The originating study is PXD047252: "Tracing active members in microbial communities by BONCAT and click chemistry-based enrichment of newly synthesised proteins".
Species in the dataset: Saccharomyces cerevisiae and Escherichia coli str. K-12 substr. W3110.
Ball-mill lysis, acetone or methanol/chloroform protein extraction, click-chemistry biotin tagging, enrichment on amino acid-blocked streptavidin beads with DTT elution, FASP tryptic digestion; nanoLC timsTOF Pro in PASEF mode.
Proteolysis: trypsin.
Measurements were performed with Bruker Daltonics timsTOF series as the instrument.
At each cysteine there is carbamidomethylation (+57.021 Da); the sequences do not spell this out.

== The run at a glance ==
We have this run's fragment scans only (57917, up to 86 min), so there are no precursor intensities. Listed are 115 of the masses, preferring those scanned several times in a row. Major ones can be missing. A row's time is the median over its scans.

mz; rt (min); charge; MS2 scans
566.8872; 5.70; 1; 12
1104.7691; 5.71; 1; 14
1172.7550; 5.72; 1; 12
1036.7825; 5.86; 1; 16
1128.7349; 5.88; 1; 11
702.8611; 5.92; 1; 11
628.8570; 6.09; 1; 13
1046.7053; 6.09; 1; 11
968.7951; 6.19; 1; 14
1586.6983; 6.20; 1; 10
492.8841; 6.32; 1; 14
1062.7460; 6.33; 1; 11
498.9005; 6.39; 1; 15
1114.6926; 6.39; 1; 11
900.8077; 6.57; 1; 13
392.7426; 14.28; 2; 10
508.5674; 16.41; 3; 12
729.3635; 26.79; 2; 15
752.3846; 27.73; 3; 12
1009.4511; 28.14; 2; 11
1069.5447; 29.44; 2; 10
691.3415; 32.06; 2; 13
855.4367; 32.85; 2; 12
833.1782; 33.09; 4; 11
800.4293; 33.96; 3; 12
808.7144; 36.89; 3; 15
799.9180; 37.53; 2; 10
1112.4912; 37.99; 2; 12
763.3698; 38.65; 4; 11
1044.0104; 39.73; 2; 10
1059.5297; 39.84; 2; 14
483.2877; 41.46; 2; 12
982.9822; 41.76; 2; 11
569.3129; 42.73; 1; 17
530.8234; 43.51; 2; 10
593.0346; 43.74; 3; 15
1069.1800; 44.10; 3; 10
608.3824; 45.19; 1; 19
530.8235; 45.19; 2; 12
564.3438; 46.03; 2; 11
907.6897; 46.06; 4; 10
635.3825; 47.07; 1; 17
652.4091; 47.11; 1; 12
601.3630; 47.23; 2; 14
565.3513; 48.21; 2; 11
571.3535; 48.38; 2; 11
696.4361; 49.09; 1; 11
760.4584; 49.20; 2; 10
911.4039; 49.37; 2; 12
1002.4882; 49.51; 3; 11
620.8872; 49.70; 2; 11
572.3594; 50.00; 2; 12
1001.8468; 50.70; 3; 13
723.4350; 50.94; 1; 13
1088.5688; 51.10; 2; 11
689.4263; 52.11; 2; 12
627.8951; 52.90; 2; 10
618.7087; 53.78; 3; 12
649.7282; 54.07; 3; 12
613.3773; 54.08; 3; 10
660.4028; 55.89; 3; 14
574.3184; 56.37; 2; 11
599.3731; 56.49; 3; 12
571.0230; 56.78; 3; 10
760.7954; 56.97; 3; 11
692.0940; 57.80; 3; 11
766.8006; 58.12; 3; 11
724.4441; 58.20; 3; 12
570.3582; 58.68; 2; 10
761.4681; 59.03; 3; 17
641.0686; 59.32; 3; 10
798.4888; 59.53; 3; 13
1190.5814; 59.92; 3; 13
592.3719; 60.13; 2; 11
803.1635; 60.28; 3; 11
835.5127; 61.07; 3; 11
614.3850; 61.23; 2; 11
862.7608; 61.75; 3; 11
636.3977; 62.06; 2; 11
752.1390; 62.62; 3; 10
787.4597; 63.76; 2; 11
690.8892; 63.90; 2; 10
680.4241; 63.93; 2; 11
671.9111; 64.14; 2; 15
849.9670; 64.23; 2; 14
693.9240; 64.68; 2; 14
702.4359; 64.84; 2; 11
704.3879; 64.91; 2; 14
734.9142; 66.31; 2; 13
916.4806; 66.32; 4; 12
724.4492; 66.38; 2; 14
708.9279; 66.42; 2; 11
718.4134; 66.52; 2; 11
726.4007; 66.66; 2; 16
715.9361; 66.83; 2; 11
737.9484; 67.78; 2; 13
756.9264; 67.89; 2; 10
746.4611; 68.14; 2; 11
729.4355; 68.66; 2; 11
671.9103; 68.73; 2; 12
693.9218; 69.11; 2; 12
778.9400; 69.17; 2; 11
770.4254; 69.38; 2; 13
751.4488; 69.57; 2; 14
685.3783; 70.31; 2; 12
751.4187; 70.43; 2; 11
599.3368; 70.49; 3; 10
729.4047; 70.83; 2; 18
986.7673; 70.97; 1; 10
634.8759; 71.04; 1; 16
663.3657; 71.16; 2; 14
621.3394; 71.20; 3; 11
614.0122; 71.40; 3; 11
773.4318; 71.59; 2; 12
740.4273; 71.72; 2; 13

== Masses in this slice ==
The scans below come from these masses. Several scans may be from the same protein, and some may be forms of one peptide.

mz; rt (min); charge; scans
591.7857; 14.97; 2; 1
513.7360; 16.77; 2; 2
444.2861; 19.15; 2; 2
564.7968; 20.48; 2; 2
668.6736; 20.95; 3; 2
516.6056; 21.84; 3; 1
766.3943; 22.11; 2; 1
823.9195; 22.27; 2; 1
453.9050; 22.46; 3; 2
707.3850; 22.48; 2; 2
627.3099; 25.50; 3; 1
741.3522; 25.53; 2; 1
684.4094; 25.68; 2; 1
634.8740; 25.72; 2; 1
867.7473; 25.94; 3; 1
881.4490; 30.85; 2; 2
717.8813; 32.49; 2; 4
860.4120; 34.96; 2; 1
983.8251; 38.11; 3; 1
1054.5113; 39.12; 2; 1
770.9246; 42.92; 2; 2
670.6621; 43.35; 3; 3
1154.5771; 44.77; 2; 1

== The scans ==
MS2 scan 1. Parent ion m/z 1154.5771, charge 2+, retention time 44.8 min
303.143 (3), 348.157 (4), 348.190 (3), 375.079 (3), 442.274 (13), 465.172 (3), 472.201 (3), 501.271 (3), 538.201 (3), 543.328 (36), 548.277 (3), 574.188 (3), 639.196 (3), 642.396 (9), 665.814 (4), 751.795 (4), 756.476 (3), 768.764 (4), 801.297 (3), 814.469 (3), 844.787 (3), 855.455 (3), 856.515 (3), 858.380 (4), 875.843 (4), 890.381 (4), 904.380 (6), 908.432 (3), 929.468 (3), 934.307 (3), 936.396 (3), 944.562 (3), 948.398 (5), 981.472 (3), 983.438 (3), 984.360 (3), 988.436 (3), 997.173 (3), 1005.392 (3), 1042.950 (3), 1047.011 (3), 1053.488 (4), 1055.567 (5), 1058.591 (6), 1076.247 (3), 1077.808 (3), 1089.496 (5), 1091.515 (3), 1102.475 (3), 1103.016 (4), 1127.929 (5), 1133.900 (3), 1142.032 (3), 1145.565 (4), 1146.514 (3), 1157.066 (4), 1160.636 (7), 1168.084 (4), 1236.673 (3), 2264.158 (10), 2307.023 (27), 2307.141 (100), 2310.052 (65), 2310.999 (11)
Candidate: SLFAENNMELTDSTIVTPGLR
Match confidence: 80%
Interpreted peaks:
543.328 y5
442.274 y4
642.396 y6
1058.591 y10
890.381 b8-NH3
1145.565 prec-H2O^2
856.515 y8
548.277 b5
348.190 b3

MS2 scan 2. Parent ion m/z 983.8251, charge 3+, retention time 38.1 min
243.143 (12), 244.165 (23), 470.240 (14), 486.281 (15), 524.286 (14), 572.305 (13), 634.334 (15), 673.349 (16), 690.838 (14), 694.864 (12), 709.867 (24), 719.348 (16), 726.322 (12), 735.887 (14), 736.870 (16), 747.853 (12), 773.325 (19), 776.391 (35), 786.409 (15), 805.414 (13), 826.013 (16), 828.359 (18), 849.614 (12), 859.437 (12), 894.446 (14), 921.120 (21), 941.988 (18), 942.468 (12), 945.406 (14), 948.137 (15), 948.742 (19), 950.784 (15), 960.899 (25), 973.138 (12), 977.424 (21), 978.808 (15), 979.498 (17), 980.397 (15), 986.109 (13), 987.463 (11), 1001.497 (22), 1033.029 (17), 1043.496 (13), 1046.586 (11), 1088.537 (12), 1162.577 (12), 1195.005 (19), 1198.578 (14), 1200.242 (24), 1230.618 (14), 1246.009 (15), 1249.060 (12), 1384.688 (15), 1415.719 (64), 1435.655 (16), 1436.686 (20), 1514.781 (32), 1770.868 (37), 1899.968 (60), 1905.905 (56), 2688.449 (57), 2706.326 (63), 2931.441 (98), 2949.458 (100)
Candidate: NKIEAGYVAVGQNAVGTDLYQWDNVPK
Match confidence: 90%
Interpreted peaks:
2949.458 prec
1415.719 b14
2706.326 b25
1770.868 b18-NH3
776.391 b7
1514.781 b15
244.165 y2
941.988 b19-H2O^2
786.409 b16^2
894.446 b18^2
572.305 y5
1162.577 y9
243.143 b2
942.468 b19-NH3^2

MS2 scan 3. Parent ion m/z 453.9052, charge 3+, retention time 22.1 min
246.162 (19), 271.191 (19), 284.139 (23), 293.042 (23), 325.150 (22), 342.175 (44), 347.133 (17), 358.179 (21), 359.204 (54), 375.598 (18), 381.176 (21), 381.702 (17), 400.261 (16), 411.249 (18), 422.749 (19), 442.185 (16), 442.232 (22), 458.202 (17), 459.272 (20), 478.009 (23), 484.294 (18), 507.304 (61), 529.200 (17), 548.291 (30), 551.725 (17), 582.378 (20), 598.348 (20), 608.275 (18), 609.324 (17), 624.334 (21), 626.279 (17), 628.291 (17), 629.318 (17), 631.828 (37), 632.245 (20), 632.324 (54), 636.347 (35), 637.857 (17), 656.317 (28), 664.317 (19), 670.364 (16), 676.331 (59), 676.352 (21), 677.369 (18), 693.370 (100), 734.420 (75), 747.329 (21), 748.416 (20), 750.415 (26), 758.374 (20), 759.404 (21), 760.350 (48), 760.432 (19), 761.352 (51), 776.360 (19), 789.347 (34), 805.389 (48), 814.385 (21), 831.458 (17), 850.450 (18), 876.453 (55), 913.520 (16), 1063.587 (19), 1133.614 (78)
Candidate: PEGARDYLVPSR
Match confidence: 55%
Interpreted peaks:
1133.614 y10
734.420 y6
359.204 y3
632.324 y11^2 13C
761.352 a7
342.175 y3-NH3
631.828 y11^2
789.347 b7
608.275 b6-H2O
626.279 b6

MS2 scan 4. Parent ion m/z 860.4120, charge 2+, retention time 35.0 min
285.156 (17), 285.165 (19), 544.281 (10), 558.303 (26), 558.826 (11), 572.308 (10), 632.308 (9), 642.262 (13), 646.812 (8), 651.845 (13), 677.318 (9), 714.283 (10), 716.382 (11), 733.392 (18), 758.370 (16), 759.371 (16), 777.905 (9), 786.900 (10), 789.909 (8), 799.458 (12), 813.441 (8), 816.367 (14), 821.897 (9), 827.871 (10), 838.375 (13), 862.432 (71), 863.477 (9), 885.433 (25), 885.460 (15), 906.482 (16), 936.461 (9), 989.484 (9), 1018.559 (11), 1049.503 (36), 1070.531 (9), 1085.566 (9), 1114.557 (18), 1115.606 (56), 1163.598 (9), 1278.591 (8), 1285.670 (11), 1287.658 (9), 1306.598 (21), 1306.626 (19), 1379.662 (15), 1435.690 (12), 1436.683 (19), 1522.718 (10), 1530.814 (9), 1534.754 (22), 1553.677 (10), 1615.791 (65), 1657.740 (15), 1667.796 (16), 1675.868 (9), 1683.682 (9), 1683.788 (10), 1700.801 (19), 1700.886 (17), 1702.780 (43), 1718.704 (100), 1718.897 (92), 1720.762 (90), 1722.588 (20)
Candidate: NAVGTDLYQWDNVPK
Match confidence: 55%
Interpreted peaks:
1049.503 y8
1534.754 y13
1436.683 y12 13C
285.156 b3
759.371 y13-NH3^2
758.370 y6
1435.690 y12
572.308 y5

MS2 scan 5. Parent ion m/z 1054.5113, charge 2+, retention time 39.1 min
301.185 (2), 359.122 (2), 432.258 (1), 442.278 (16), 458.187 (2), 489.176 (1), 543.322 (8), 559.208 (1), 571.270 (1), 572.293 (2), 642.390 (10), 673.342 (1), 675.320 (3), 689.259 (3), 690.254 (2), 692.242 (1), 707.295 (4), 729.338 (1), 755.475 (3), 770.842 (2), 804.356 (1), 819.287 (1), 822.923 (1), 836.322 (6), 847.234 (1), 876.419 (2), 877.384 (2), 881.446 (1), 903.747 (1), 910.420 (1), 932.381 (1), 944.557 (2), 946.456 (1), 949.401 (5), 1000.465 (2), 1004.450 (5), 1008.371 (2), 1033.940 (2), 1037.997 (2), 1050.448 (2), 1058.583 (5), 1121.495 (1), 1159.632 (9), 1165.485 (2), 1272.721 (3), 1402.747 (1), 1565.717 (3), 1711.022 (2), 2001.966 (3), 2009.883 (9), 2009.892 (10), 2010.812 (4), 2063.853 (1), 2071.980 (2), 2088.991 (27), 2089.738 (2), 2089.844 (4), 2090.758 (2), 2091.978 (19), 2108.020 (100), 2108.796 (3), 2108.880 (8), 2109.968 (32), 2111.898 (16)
Candidate: FAENNMELTDSTIVTPGLR
Match confidence: 99%
Interpreted peaks:
2108.020 prec
442.278 y4
642.390 y6
1159.632 y11
543.322 y5
836.322 b7
1058.583 y10
949.401 b8
707.295 b6
689.259 b6-H2O
1565.717 b14
1272.721 y12
755.475 y7
1050.448 b9
690.254 b6-NH3
1165.485 b10
819.287 b7-NH3
932.381 b8-NH3
559.208 b5-NH3
489.176 internal ENNM

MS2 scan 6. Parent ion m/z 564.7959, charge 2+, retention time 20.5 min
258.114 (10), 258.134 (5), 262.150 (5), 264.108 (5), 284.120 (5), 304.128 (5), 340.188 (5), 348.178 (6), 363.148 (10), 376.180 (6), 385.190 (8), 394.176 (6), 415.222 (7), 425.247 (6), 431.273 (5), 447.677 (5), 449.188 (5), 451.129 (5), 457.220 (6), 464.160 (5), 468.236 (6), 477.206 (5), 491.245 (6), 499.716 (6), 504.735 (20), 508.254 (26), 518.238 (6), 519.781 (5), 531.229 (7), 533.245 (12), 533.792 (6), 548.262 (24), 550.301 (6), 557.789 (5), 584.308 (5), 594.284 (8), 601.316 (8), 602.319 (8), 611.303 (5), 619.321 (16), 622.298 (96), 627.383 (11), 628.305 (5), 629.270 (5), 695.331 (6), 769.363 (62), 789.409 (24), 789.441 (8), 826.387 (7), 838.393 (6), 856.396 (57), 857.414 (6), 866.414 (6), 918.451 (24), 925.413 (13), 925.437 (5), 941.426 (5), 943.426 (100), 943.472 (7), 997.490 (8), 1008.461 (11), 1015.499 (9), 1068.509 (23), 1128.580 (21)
Candidate: IPEGLAGGTEGK
Match confidence: 90%
Interpreted peaks:
508.254 y11^2
548.262 y6
918.451 y10
789.409 y9
1128.580 prec
1015.499 y11
997.490 y11-H2O
491.245 y5
340.188 b3

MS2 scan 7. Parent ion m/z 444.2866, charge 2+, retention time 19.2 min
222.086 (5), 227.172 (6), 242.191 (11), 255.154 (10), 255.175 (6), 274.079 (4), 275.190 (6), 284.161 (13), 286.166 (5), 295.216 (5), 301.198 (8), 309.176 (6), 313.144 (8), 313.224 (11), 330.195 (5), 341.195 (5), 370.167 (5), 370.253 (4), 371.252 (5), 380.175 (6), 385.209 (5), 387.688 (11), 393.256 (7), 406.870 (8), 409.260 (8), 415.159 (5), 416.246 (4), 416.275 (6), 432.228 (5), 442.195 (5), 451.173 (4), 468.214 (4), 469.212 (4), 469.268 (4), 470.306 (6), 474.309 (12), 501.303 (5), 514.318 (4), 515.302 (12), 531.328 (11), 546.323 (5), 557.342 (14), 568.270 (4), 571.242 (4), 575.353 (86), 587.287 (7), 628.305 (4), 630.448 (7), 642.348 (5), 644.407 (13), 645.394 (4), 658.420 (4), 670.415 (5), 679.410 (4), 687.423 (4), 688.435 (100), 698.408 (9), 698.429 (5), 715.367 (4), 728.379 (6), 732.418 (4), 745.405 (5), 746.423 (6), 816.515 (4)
Candidate: AKITSLVR
Match confidence: 99%
Interpreted peaks:
688.435 y6
575.353 y5
557.342 y5-H2O
474.309 y4
313.224 b3
501.303 b5
295.216 b3-H2O

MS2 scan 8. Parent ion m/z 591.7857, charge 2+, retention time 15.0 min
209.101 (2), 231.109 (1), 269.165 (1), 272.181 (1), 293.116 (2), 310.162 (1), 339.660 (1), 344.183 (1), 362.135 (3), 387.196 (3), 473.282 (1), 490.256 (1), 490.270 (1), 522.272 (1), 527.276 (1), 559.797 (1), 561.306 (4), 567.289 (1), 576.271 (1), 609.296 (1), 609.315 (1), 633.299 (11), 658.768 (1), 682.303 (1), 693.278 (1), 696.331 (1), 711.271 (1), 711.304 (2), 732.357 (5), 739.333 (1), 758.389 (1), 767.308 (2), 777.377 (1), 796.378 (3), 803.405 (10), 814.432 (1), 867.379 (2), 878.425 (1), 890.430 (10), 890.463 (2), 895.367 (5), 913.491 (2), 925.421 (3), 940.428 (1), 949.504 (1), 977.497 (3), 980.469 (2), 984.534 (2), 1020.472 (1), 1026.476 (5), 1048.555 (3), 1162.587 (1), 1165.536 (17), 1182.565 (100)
Candidate: RTEYCGQLR
Match confidence: 90%
Interpreted peaks:
1182.565 prec
895.367 b7
1026.476 y8
387.196 b3
796.378 y6
925.421 y7
867.379 a7
767.308 b6
473.282 y4
693.278 b5-NH3

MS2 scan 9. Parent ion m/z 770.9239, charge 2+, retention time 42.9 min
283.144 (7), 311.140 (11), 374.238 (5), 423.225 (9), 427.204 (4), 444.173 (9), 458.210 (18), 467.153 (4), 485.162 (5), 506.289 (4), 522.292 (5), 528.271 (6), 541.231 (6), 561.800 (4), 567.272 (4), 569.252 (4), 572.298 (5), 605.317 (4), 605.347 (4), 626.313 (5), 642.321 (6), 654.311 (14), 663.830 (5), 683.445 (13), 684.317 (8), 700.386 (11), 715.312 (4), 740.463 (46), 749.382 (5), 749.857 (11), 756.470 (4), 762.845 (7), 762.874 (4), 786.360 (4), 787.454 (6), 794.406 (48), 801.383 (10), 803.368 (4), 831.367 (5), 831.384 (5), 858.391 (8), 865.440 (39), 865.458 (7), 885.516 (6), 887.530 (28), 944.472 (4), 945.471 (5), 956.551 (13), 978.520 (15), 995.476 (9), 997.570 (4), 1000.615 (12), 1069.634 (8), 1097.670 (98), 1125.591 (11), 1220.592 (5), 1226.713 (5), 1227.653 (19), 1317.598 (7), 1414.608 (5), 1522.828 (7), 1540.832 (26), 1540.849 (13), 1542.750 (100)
Candidate: AAGDEPLFGPVLNIK
Match confidence: 99%
Interpreted peaks:
1097.670 y10
740.463 y7
887.530 y8
1540.832 prec
654.311 b7
683.445 y6
1000.615 y9
801.383 b8
444.173 b5
858.391 b9
541.231 b6
1226.713 y11
374.238 y3
626.313 a7
605.347 y11-NH3^2

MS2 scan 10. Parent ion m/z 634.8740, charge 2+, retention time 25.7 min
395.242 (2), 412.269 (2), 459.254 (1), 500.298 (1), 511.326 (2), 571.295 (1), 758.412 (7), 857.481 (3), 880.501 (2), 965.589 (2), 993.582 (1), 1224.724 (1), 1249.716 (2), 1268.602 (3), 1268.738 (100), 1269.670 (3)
Candidate: AALRVPGGASLTR
Match confidence: 90%
Interpreted peaks:
1268.738 prec
758.412 y8
857.481 y9
965.589 a11
412.269 b4
395.242 b4-NH3
880.501 b10
511.326 b5
993.582 b11
459.254 y4-NH3

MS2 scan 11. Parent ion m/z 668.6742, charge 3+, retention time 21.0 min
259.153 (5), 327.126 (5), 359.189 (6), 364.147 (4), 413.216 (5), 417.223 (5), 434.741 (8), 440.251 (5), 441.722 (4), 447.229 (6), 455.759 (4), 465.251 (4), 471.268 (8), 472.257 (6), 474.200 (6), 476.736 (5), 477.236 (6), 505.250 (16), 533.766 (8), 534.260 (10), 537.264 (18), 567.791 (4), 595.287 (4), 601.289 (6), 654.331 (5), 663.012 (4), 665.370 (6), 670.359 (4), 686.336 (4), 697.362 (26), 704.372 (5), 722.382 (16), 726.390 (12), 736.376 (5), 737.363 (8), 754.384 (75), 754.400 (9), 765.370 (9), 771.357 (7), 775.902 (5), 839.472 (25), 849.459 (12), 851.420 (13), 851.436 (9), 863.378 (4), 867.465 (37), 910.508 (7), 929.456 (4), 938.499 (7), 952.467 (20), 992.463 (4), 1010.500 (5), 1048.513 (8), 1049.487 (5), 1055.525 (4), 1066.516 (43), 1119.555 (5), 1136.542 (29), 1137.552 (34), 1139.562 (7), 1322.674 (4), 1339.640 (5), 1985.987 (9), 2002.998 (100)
Candidate: NSRIPEGLAGGTEGKFNEK
Match confidence: 99%
Interpreted peaks:
754.384 b7
1066.516 y10
867.465 b8
1137.552 y11
697.362 b6
839.472 a8
952.467 y8
537.264 y4
505.250 y9^2
722.382 y6
851.420 y7
849.459 b8-H2O
726.390 a7
533.766 y10^2
471.268 b4
737.363 b7-NH3
1048.513 y10-H2O
910.508 a9
938.499 b9
665.370 y5
477.236 y8^2 13C
476.736 y8^2
1339.640 b14
736.376 b7-H2O
704.372 y6-H2O
1119.555 y11-H2O
654.331 y13^2
1049.487 y10-NH3
929.456 b18^2
992.463 y9-NH3

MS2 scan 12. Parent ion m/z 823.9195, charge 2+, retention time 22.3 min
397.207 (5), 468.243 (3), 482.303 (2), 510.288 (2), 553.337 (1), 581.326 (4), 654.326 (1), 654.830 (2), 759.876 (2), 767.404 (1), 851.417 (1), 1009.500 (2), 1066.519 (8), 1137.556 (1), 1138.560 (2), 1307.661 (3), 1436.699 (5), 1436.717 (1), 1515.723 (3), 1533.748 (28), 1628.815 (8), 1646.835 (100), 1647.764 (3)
Compared with scan 11, this peptide measures about 357.18 Da lighter. Shared peaks include scan 11's y7, y10, y11 and y13^2. Shifted by that mass: scan 11's b7 to 397.207 (b4 here), b8 to 510.288 (b5 here), b9 to 581.326 (b6 here).
Candidate: IPEGLAGGTEGKFNEK
Match confidence: 99%
Interpreted peaks:
1646.835 prec
1533.748 y15
1066.519 y10
397.207 b4
1436.699 y14
581.326 b6
1307.661 y13
468.243 internal PEGLA
1515.723 y15-H2O
1009.500 y9
510.288 b5
1138.560 y11 13C
654.830 y13^2 13C
654.326 y13^2
851.417 y7
1137.556 y11
553.337 a6

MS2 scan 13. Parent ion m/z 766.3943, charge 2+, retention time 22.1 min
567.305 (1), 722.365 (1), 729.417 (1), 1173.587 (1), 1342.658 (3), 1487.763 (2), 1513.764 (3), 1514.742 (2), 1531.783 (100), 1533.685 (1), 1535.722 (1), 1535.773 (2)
Candidate: ATPEGARDYLVPSR
Match confidence: 60%
Interpreted peaks:
1531.783 prec
1342.658 y12-NH3
1173.587 b11
722.365 y13-NH3^2
567.305 y10^2

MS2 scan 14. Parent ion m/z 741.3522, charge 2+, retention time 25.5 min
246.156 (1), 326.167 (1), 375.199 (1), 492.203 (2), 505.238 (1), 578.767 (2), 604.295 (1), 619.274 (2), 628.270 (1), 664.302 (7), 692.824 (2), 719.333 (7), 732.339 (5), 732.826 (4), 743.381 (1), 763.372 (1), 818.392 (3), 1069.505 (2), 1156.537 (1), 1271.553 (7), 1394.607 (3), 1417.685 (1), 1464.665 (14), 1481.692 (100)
Candidate: PLDSNHVNTEEAR
Match confidence: 99%
Interpreted peaks:
1481.692 prec
664.302 b6
1271.553 y11
719.333 y6
732.339 prec-H2O^2
732.826 prec-NH3^2
818.392 y7
692.824 y12^2
578.767 y10^2
1069.505 y9
763.372 b7
1156.537 y10
326.167 b3
375.199 y3
246.156 y2

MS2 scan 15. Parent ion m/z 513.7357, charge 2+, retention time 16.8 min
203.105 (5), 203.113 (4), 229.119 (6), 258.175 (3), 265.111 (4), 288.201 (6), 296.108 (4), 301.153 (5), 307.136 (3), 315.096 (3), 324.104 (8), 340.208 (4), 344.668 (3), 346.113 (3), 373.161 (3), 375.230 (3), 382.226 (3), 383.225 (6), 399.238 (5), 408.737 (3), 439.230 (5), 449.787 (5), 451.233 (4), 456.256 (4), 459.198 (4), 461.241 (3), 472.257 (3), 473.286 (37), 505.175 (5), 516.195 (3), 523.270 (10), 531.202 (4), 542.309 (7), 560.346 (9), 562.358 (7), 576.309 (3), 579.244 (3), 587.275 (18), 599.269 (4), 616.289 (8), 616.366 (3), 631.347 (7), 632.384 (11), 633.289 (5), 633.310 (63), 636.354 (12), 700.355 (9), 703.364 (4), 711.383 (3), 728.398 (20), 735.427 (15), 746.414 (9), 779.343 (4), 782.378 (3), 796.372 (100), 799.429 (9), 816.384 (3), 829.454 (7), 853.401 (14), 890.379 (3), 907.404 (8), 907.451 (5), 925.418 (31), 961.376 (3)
Candidate: TEYCGQLR
Match confidence: 99%
Interpreted peaks:
796.372 y6
633.310 y5
925.418 y7
907.404 y7-H2O
616.289 y5-NH3
288.201 y2
456.256 y4-NH3
459.198 internal CGQL
779.343 y6-NH3
346.113 internal CGQ

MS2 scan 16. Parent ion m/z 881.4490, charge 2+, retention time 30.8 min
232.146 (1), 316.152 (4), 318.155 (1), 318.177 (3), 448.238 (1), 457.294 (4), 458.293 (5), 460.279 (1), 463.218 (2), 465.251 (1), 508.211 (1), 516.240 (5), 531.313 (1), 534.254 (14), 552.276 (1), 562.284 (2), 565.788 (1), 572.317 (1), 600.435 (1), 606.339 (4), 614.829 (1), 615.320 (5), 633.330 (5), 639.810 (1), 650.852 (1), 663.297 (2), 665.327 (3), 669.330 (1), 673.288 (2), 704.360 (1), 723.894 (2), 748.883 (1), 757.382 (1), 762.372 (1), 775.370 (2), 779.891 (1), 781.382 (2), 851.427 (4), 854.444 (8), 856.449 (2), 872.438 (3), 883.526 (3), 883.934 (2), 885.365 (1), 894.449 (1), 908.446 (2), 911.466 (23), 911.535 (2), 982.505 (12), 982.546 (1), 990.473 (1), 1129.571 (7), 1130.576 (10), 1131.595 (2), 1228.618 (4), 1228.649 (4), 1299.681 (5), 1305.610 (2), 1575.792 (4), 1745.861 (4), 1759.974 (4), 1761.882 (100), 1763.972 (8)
Candidate: SVEFAVFAGPANDPKGR
Match confidence: 99%
Interpreted peaks:
1761.882 prec
911.466 y9
534.254 b5
982.505 y10
1130.576 y11 13C
854.444 y8
1129.571 y11
633.330 b6
516.240 b5-H2O
615.320 b6-H2O
1299.681 y13
457.294 y4
1228.649 y12
1575.792 y15
851.427 b8
316.152 b3
872.438 prec-H2O^2
463.218 b4
908.446 b9
1305.610 b13
894.449 y9-NH3
614.829 y12^2
669.330 y6-NH3
572.317 y5
465.251 internal FAVF
757.382 y7
779.891 y15-NH3^2
762.372 b7-H2O

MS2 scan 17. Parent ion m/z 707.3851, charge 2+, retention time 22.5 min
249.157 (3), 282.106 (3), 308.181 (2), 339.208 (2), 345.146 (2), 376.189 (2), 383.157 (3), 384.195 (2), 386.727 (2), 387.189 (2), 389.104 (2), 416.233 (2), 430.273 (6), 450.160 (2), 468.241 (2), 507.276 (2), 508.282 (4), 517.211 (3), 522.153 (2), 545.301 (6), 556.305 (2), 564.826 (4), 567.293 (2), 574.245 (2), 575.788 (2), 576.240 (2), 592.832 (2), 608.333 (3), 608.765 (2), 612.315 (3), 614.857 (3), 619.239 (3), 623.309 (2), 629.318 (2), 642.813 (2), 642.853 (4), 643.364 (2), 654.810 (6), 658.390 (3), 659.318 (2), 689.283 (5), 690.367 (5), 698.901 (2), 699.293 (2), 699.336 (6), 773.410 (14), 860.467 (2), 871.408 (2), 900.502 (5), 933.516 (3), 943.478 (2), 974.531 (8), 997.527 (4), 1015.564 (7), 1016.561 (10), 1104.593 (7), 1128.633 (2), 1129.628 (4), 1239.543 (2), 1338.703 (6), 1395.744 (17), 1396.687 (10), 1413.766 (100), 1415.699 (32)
Candidate: EGVINKDIN[Deamidated]GVVR
Match confidence: 75%
Interpreted peaks:
1413.766 prec
773.410 y7
1015.564 y9
545.301 y5
430.273 y4
997.527 y9-H2O
508.282 y9^2
564.826 y10^2
658.390 y6
556.305 y10-NH3^2
1128.633 y10

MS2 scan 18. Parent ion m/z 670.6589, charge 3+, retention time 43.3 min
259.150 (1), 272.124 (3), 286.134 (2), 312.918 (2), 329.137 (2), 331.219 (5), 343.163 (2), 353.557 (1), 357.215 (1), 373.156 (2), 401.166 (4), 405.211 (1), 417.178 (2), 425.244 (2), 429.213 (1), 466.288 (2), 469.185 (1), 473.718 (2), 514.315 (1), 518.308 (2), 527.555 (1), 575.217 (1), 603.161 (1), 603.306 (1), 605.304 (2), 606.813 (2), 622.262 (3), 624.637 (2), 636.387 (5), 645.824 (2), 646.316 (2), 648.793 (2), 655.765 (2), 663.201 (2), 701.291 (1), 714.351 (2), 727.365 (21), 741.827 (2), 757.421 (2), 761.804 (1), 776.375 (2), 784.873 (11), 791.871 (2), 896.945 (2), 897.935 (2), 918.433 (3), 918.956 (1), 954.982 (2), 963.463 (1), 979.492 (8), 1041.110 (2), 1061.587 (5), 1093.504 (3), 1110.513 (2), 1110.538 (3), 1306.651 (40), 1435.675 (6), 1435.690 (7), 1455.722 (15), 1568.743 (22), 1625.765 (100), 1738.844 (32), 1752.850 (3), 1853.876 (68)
Candidate: GVDLGDFPVMTFAEAERR
Match confidence: 99%
Interpreted peaks:
1625.765 y14
1853.876 y16
1306.651 y11
1738.844 y15
1568.743 y13
727.365 y12^2
784.873 y13^2
979.492 y8
331.219 y2
401.166 internal DLGD
1110.538 y9
272.124 b3
918.433 b17^2
1093.504 y9-NH3
714.351 y6-NH3
605.304 y10^2
417.178 internal GDFP
429.213 internal PVMT

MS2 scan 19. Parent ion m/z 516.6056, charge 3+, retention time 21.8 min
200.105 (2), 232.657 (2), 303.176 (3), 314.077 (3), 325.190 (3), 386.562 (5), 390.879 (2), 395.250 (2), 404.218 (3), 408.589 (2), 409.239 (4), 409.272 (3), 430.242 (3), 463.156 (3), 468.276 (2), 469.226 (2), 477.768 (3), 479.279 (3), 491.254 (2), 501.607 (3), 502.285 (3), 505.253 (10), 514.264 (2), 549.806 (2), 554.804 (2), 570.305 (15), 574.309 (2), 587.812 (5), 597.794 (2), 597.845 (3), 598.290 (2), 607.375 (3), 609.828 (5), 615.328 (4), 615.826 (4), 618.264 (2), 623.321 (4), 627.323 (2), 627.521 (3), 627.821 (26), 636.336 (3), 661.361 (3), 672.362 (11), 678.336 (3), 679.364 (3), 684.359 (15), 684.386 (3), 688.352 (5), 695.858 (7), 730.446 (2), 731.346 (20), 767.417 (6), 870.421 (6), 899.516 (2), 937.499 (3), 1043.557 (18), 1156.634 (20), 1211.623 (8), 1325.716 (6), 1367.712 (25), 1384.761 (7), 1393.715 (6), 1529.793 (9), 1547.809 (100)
Candidate: YLDLRRPEMAQR
Match confidence: 99%
Interpreted peaks:
1547.809 prec
627.821 y10-NH3^2
1367.712 y11-NH3
731.346 y6
1156.634 y9
1043.557 b8
570.305 y9-NH3^2
684.359 y11-NH3^2
505.253 y4
1384.761 y11
870.421 y7-NH3
587.812 b9^2
409.239 b6^2
623.321 b10^2
661.361 b5
303.176 y2
678.336 b11-H2O^2
636.336 y10^2
627.323 y10-H2O^2

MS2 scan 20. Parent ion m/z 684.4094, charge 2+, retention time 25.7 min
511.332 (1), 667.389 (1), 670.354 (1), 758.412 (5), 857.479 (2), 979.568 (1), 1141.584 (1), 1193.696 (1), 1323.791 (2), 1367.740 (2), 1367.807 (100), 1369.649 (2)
Compared with scan 10, the neutral mass is about 99.07 Da heavier. The peaks in common include that scan's y8 and y9. Moved by the same mass: that scan's b4 to 511.332 (b5 here), b10 to 979.568 (b11 here).
Candidate: VAALRVPGGASLTR
Match confidence: 90%
Interpreted peaks:
1367.807 prec
758.412 y8
857.479 y9
511.332 b5
1193.696 b13
979.568 b11

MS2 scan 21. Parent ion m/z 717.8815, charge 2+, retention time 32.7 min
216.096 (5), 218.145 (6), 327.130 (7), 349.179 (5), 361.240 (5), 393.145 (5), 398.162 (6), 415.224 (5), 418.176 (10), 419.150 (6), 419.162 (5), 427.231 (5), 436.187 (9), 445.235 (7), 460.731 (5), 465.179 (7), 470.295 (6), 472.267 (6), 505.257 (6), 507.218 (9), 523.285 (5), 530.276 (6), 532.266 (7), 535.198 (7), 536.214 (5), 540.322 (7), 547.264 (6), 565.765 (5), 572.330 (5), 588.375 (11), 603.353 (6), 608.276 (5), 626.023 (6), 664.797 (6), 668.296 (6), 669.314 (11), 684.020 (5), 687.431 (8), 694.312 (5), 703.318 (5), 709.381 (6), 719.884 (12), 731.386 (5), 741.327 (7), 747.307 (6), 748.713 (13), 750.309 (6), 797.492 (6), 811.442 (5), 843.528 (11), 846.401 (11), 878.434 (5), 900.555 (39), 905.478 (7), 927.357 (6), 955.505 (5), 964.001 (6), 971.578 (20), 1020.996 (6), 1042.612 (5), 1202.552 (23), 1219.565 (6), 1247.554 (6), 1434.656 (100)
Candidate: YGN[Deamidated]GAAGGVVNIITK
Match confidence: 90%
Interpreted peaks:
900.555 y9
971.578 y10
843.528 y8
588.375 y5
687.431 y6
709.381 prec-NH3^2
393.145 b4
1042.612 y11
361.240 y3

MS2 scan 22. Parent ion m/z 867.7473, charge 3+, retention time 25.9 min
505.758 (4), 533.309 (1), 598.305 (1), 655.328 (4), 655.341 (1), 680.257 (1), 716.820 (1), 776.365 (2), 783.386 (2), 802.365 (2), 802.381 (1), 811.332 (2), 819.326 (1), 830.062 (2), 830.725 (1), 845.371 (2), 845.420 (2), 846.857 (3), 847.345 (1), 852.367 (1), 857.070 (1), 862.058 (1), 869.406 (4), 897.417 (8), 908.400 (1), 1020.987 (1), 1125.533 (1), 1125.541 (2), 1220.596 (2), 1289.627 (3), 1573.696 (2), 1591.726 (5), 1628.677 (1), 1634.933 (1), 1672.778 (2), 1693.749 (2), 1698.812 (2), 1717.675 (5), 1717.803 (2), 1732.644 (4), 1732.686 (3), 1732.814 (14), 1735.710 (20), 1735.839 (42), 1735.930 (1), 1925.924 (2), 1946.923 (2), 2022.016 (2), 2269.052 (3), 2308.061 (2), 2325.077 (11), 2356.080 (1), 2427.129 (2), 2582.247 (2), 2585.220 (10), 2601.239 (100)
Candidate: LYGNLDKTQADAWDINQGHQSAR
Match confidence: 99%
Interpreted peaks:
2601.239 prec
2325.077 y21
897.417 y8
1591.726 b14
655.328 y6
505.758 y9^2
2269.052 b20
2308.061 y21-NH3
783.386 y7
2427.129 b22
830.062 y22^3
1925.924 y17
1125.541 y10
1946.923 b17
598.305 y5
1020.987 y18^2
1125.533 y20-H2O^2
2356.080 b21

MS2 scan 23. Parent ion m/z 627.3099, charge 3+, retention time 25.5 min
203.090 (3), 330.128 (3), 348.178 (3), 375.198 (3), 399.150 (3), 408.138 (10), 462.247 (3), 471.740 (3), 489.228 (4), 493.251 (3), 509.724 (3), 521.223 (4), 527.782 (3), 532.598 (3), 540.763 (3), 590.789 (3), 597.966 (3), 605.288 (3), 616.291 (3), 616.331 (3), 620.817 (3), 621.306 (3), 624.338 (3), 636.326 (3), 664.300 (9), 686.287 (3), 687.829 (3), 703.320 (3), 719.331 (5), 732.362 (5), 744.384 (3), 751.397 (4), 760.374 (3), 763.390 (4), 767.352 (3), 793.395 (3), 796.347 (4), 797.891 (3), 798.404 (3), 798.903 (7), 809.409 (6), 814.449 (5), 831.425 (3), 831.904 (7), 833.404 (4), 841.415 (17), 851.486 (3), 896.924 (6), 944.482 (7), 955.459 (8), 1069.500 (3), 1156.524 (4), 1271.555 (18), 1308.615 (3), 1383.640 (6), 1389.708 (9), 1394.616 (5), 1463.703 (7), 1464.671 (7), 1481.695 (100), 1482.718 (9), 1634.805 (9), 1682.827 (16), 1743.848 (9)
Compared with scan 14, this peptide measures about 398.22 Da heavier. Shared peaks include scan 14's y3, y6, y9, y10 and y11.
Candidate: ADVLPLDSNHVNTEEAR
Match confidence: 99%
Interpreted peaks:
1481.695 y13
1271.555 y11
664.300 internal PLDSNH
955.459 y8
1464.671 y13-NH3
719.331 y6
1156.524 y10
797.891 y14^2
605.288 y5
621.306 prec-H2O^3
375.198 y3
1069.500 y9
330.128 internal EEA

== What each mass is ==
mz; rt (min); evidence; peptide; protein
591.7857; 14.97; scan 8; RTEYCGQLR; aspS
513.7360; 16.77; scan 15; TEYCGQLR; aspS
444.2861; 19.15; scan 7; AKITSLVR; aspS
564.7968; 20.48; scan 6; IPEGLAGGTEGK; fepA
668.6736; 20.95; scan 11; NSRIPEGLAGGTEGKFNEK; fepA
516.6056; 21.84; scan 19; YLDLRRPEMAQR; aspS
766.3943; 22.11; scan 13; ATPEGARDYLVPSR (uncertain); aspS, if the peptide is right
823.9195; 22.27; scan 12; IPEGLAGGTEGKFNEK; fepA
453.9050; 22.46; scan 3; PEGARDYLVPSR (uncertain); aspS, if the peptide is right
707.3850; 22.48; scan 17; EGVINKDIN[Deamidated]GVVR (uncertain); fepA, if the peptide is right
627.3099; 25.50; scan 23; ADVLPLDSNHVNTEEAR; aspS
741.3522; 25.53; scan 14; PLDSNHVNTEEAR; aspS
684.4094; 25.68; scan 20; VAALRVPGGASLTR; aspS
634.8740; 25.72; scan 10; AALRVPGGASLTR; aspS
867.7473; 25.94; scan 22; LYGNLDKTQADAWDINQGHQSAR; fepA
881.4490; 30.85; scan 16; SVEFAVFAGPANDPKGR; aspS
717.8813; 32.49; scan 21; YGN[Deamidated]GAAGGVVNIITK; fepA
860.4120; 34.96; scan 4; NAVGTDLYQWDNVPK (uncertain); fepA, if the peptide is right
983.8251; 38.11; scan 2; NKIEAGYVAVGQNAVGTDLYQWDNVPK; fepA
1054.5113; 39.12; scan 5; FAENNMELTDSTIVTPGLR; fepA
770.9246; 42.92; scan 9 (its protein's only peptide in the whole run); AAGDEPLFGPVLNIK; entF (rests on one peptide)
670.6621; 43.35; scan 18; GVDLGDFPVMTFAEAERR; aspS
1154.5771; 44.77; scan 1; SLFAENNMELTDSTIVTPGLR (uncertain); fepA, if the peptide is right

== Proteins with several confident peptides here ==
- Scans 2, 5, 6, 11, 12, 21 and 22: 7 peptides of Ferrienterobactin receptor (fepA, P05825). These scans cover residues 155-169, 213-235, 336-354, 435-453 and 556-582 of its 746 residues. Scans 1, 4 and 17 may belong here too.
- Scans 7, 8, 10, 14, 15, 16, 18, 19, 20 and 23: 10 peptides of Aspartate--tRNA ligase (aspS, P21889). These scans cover residues 2-10, 105-121, 126-137, 142-149, 261-278 and 301-331 of its 590 residues. Scans 3 and 13 may belong here too.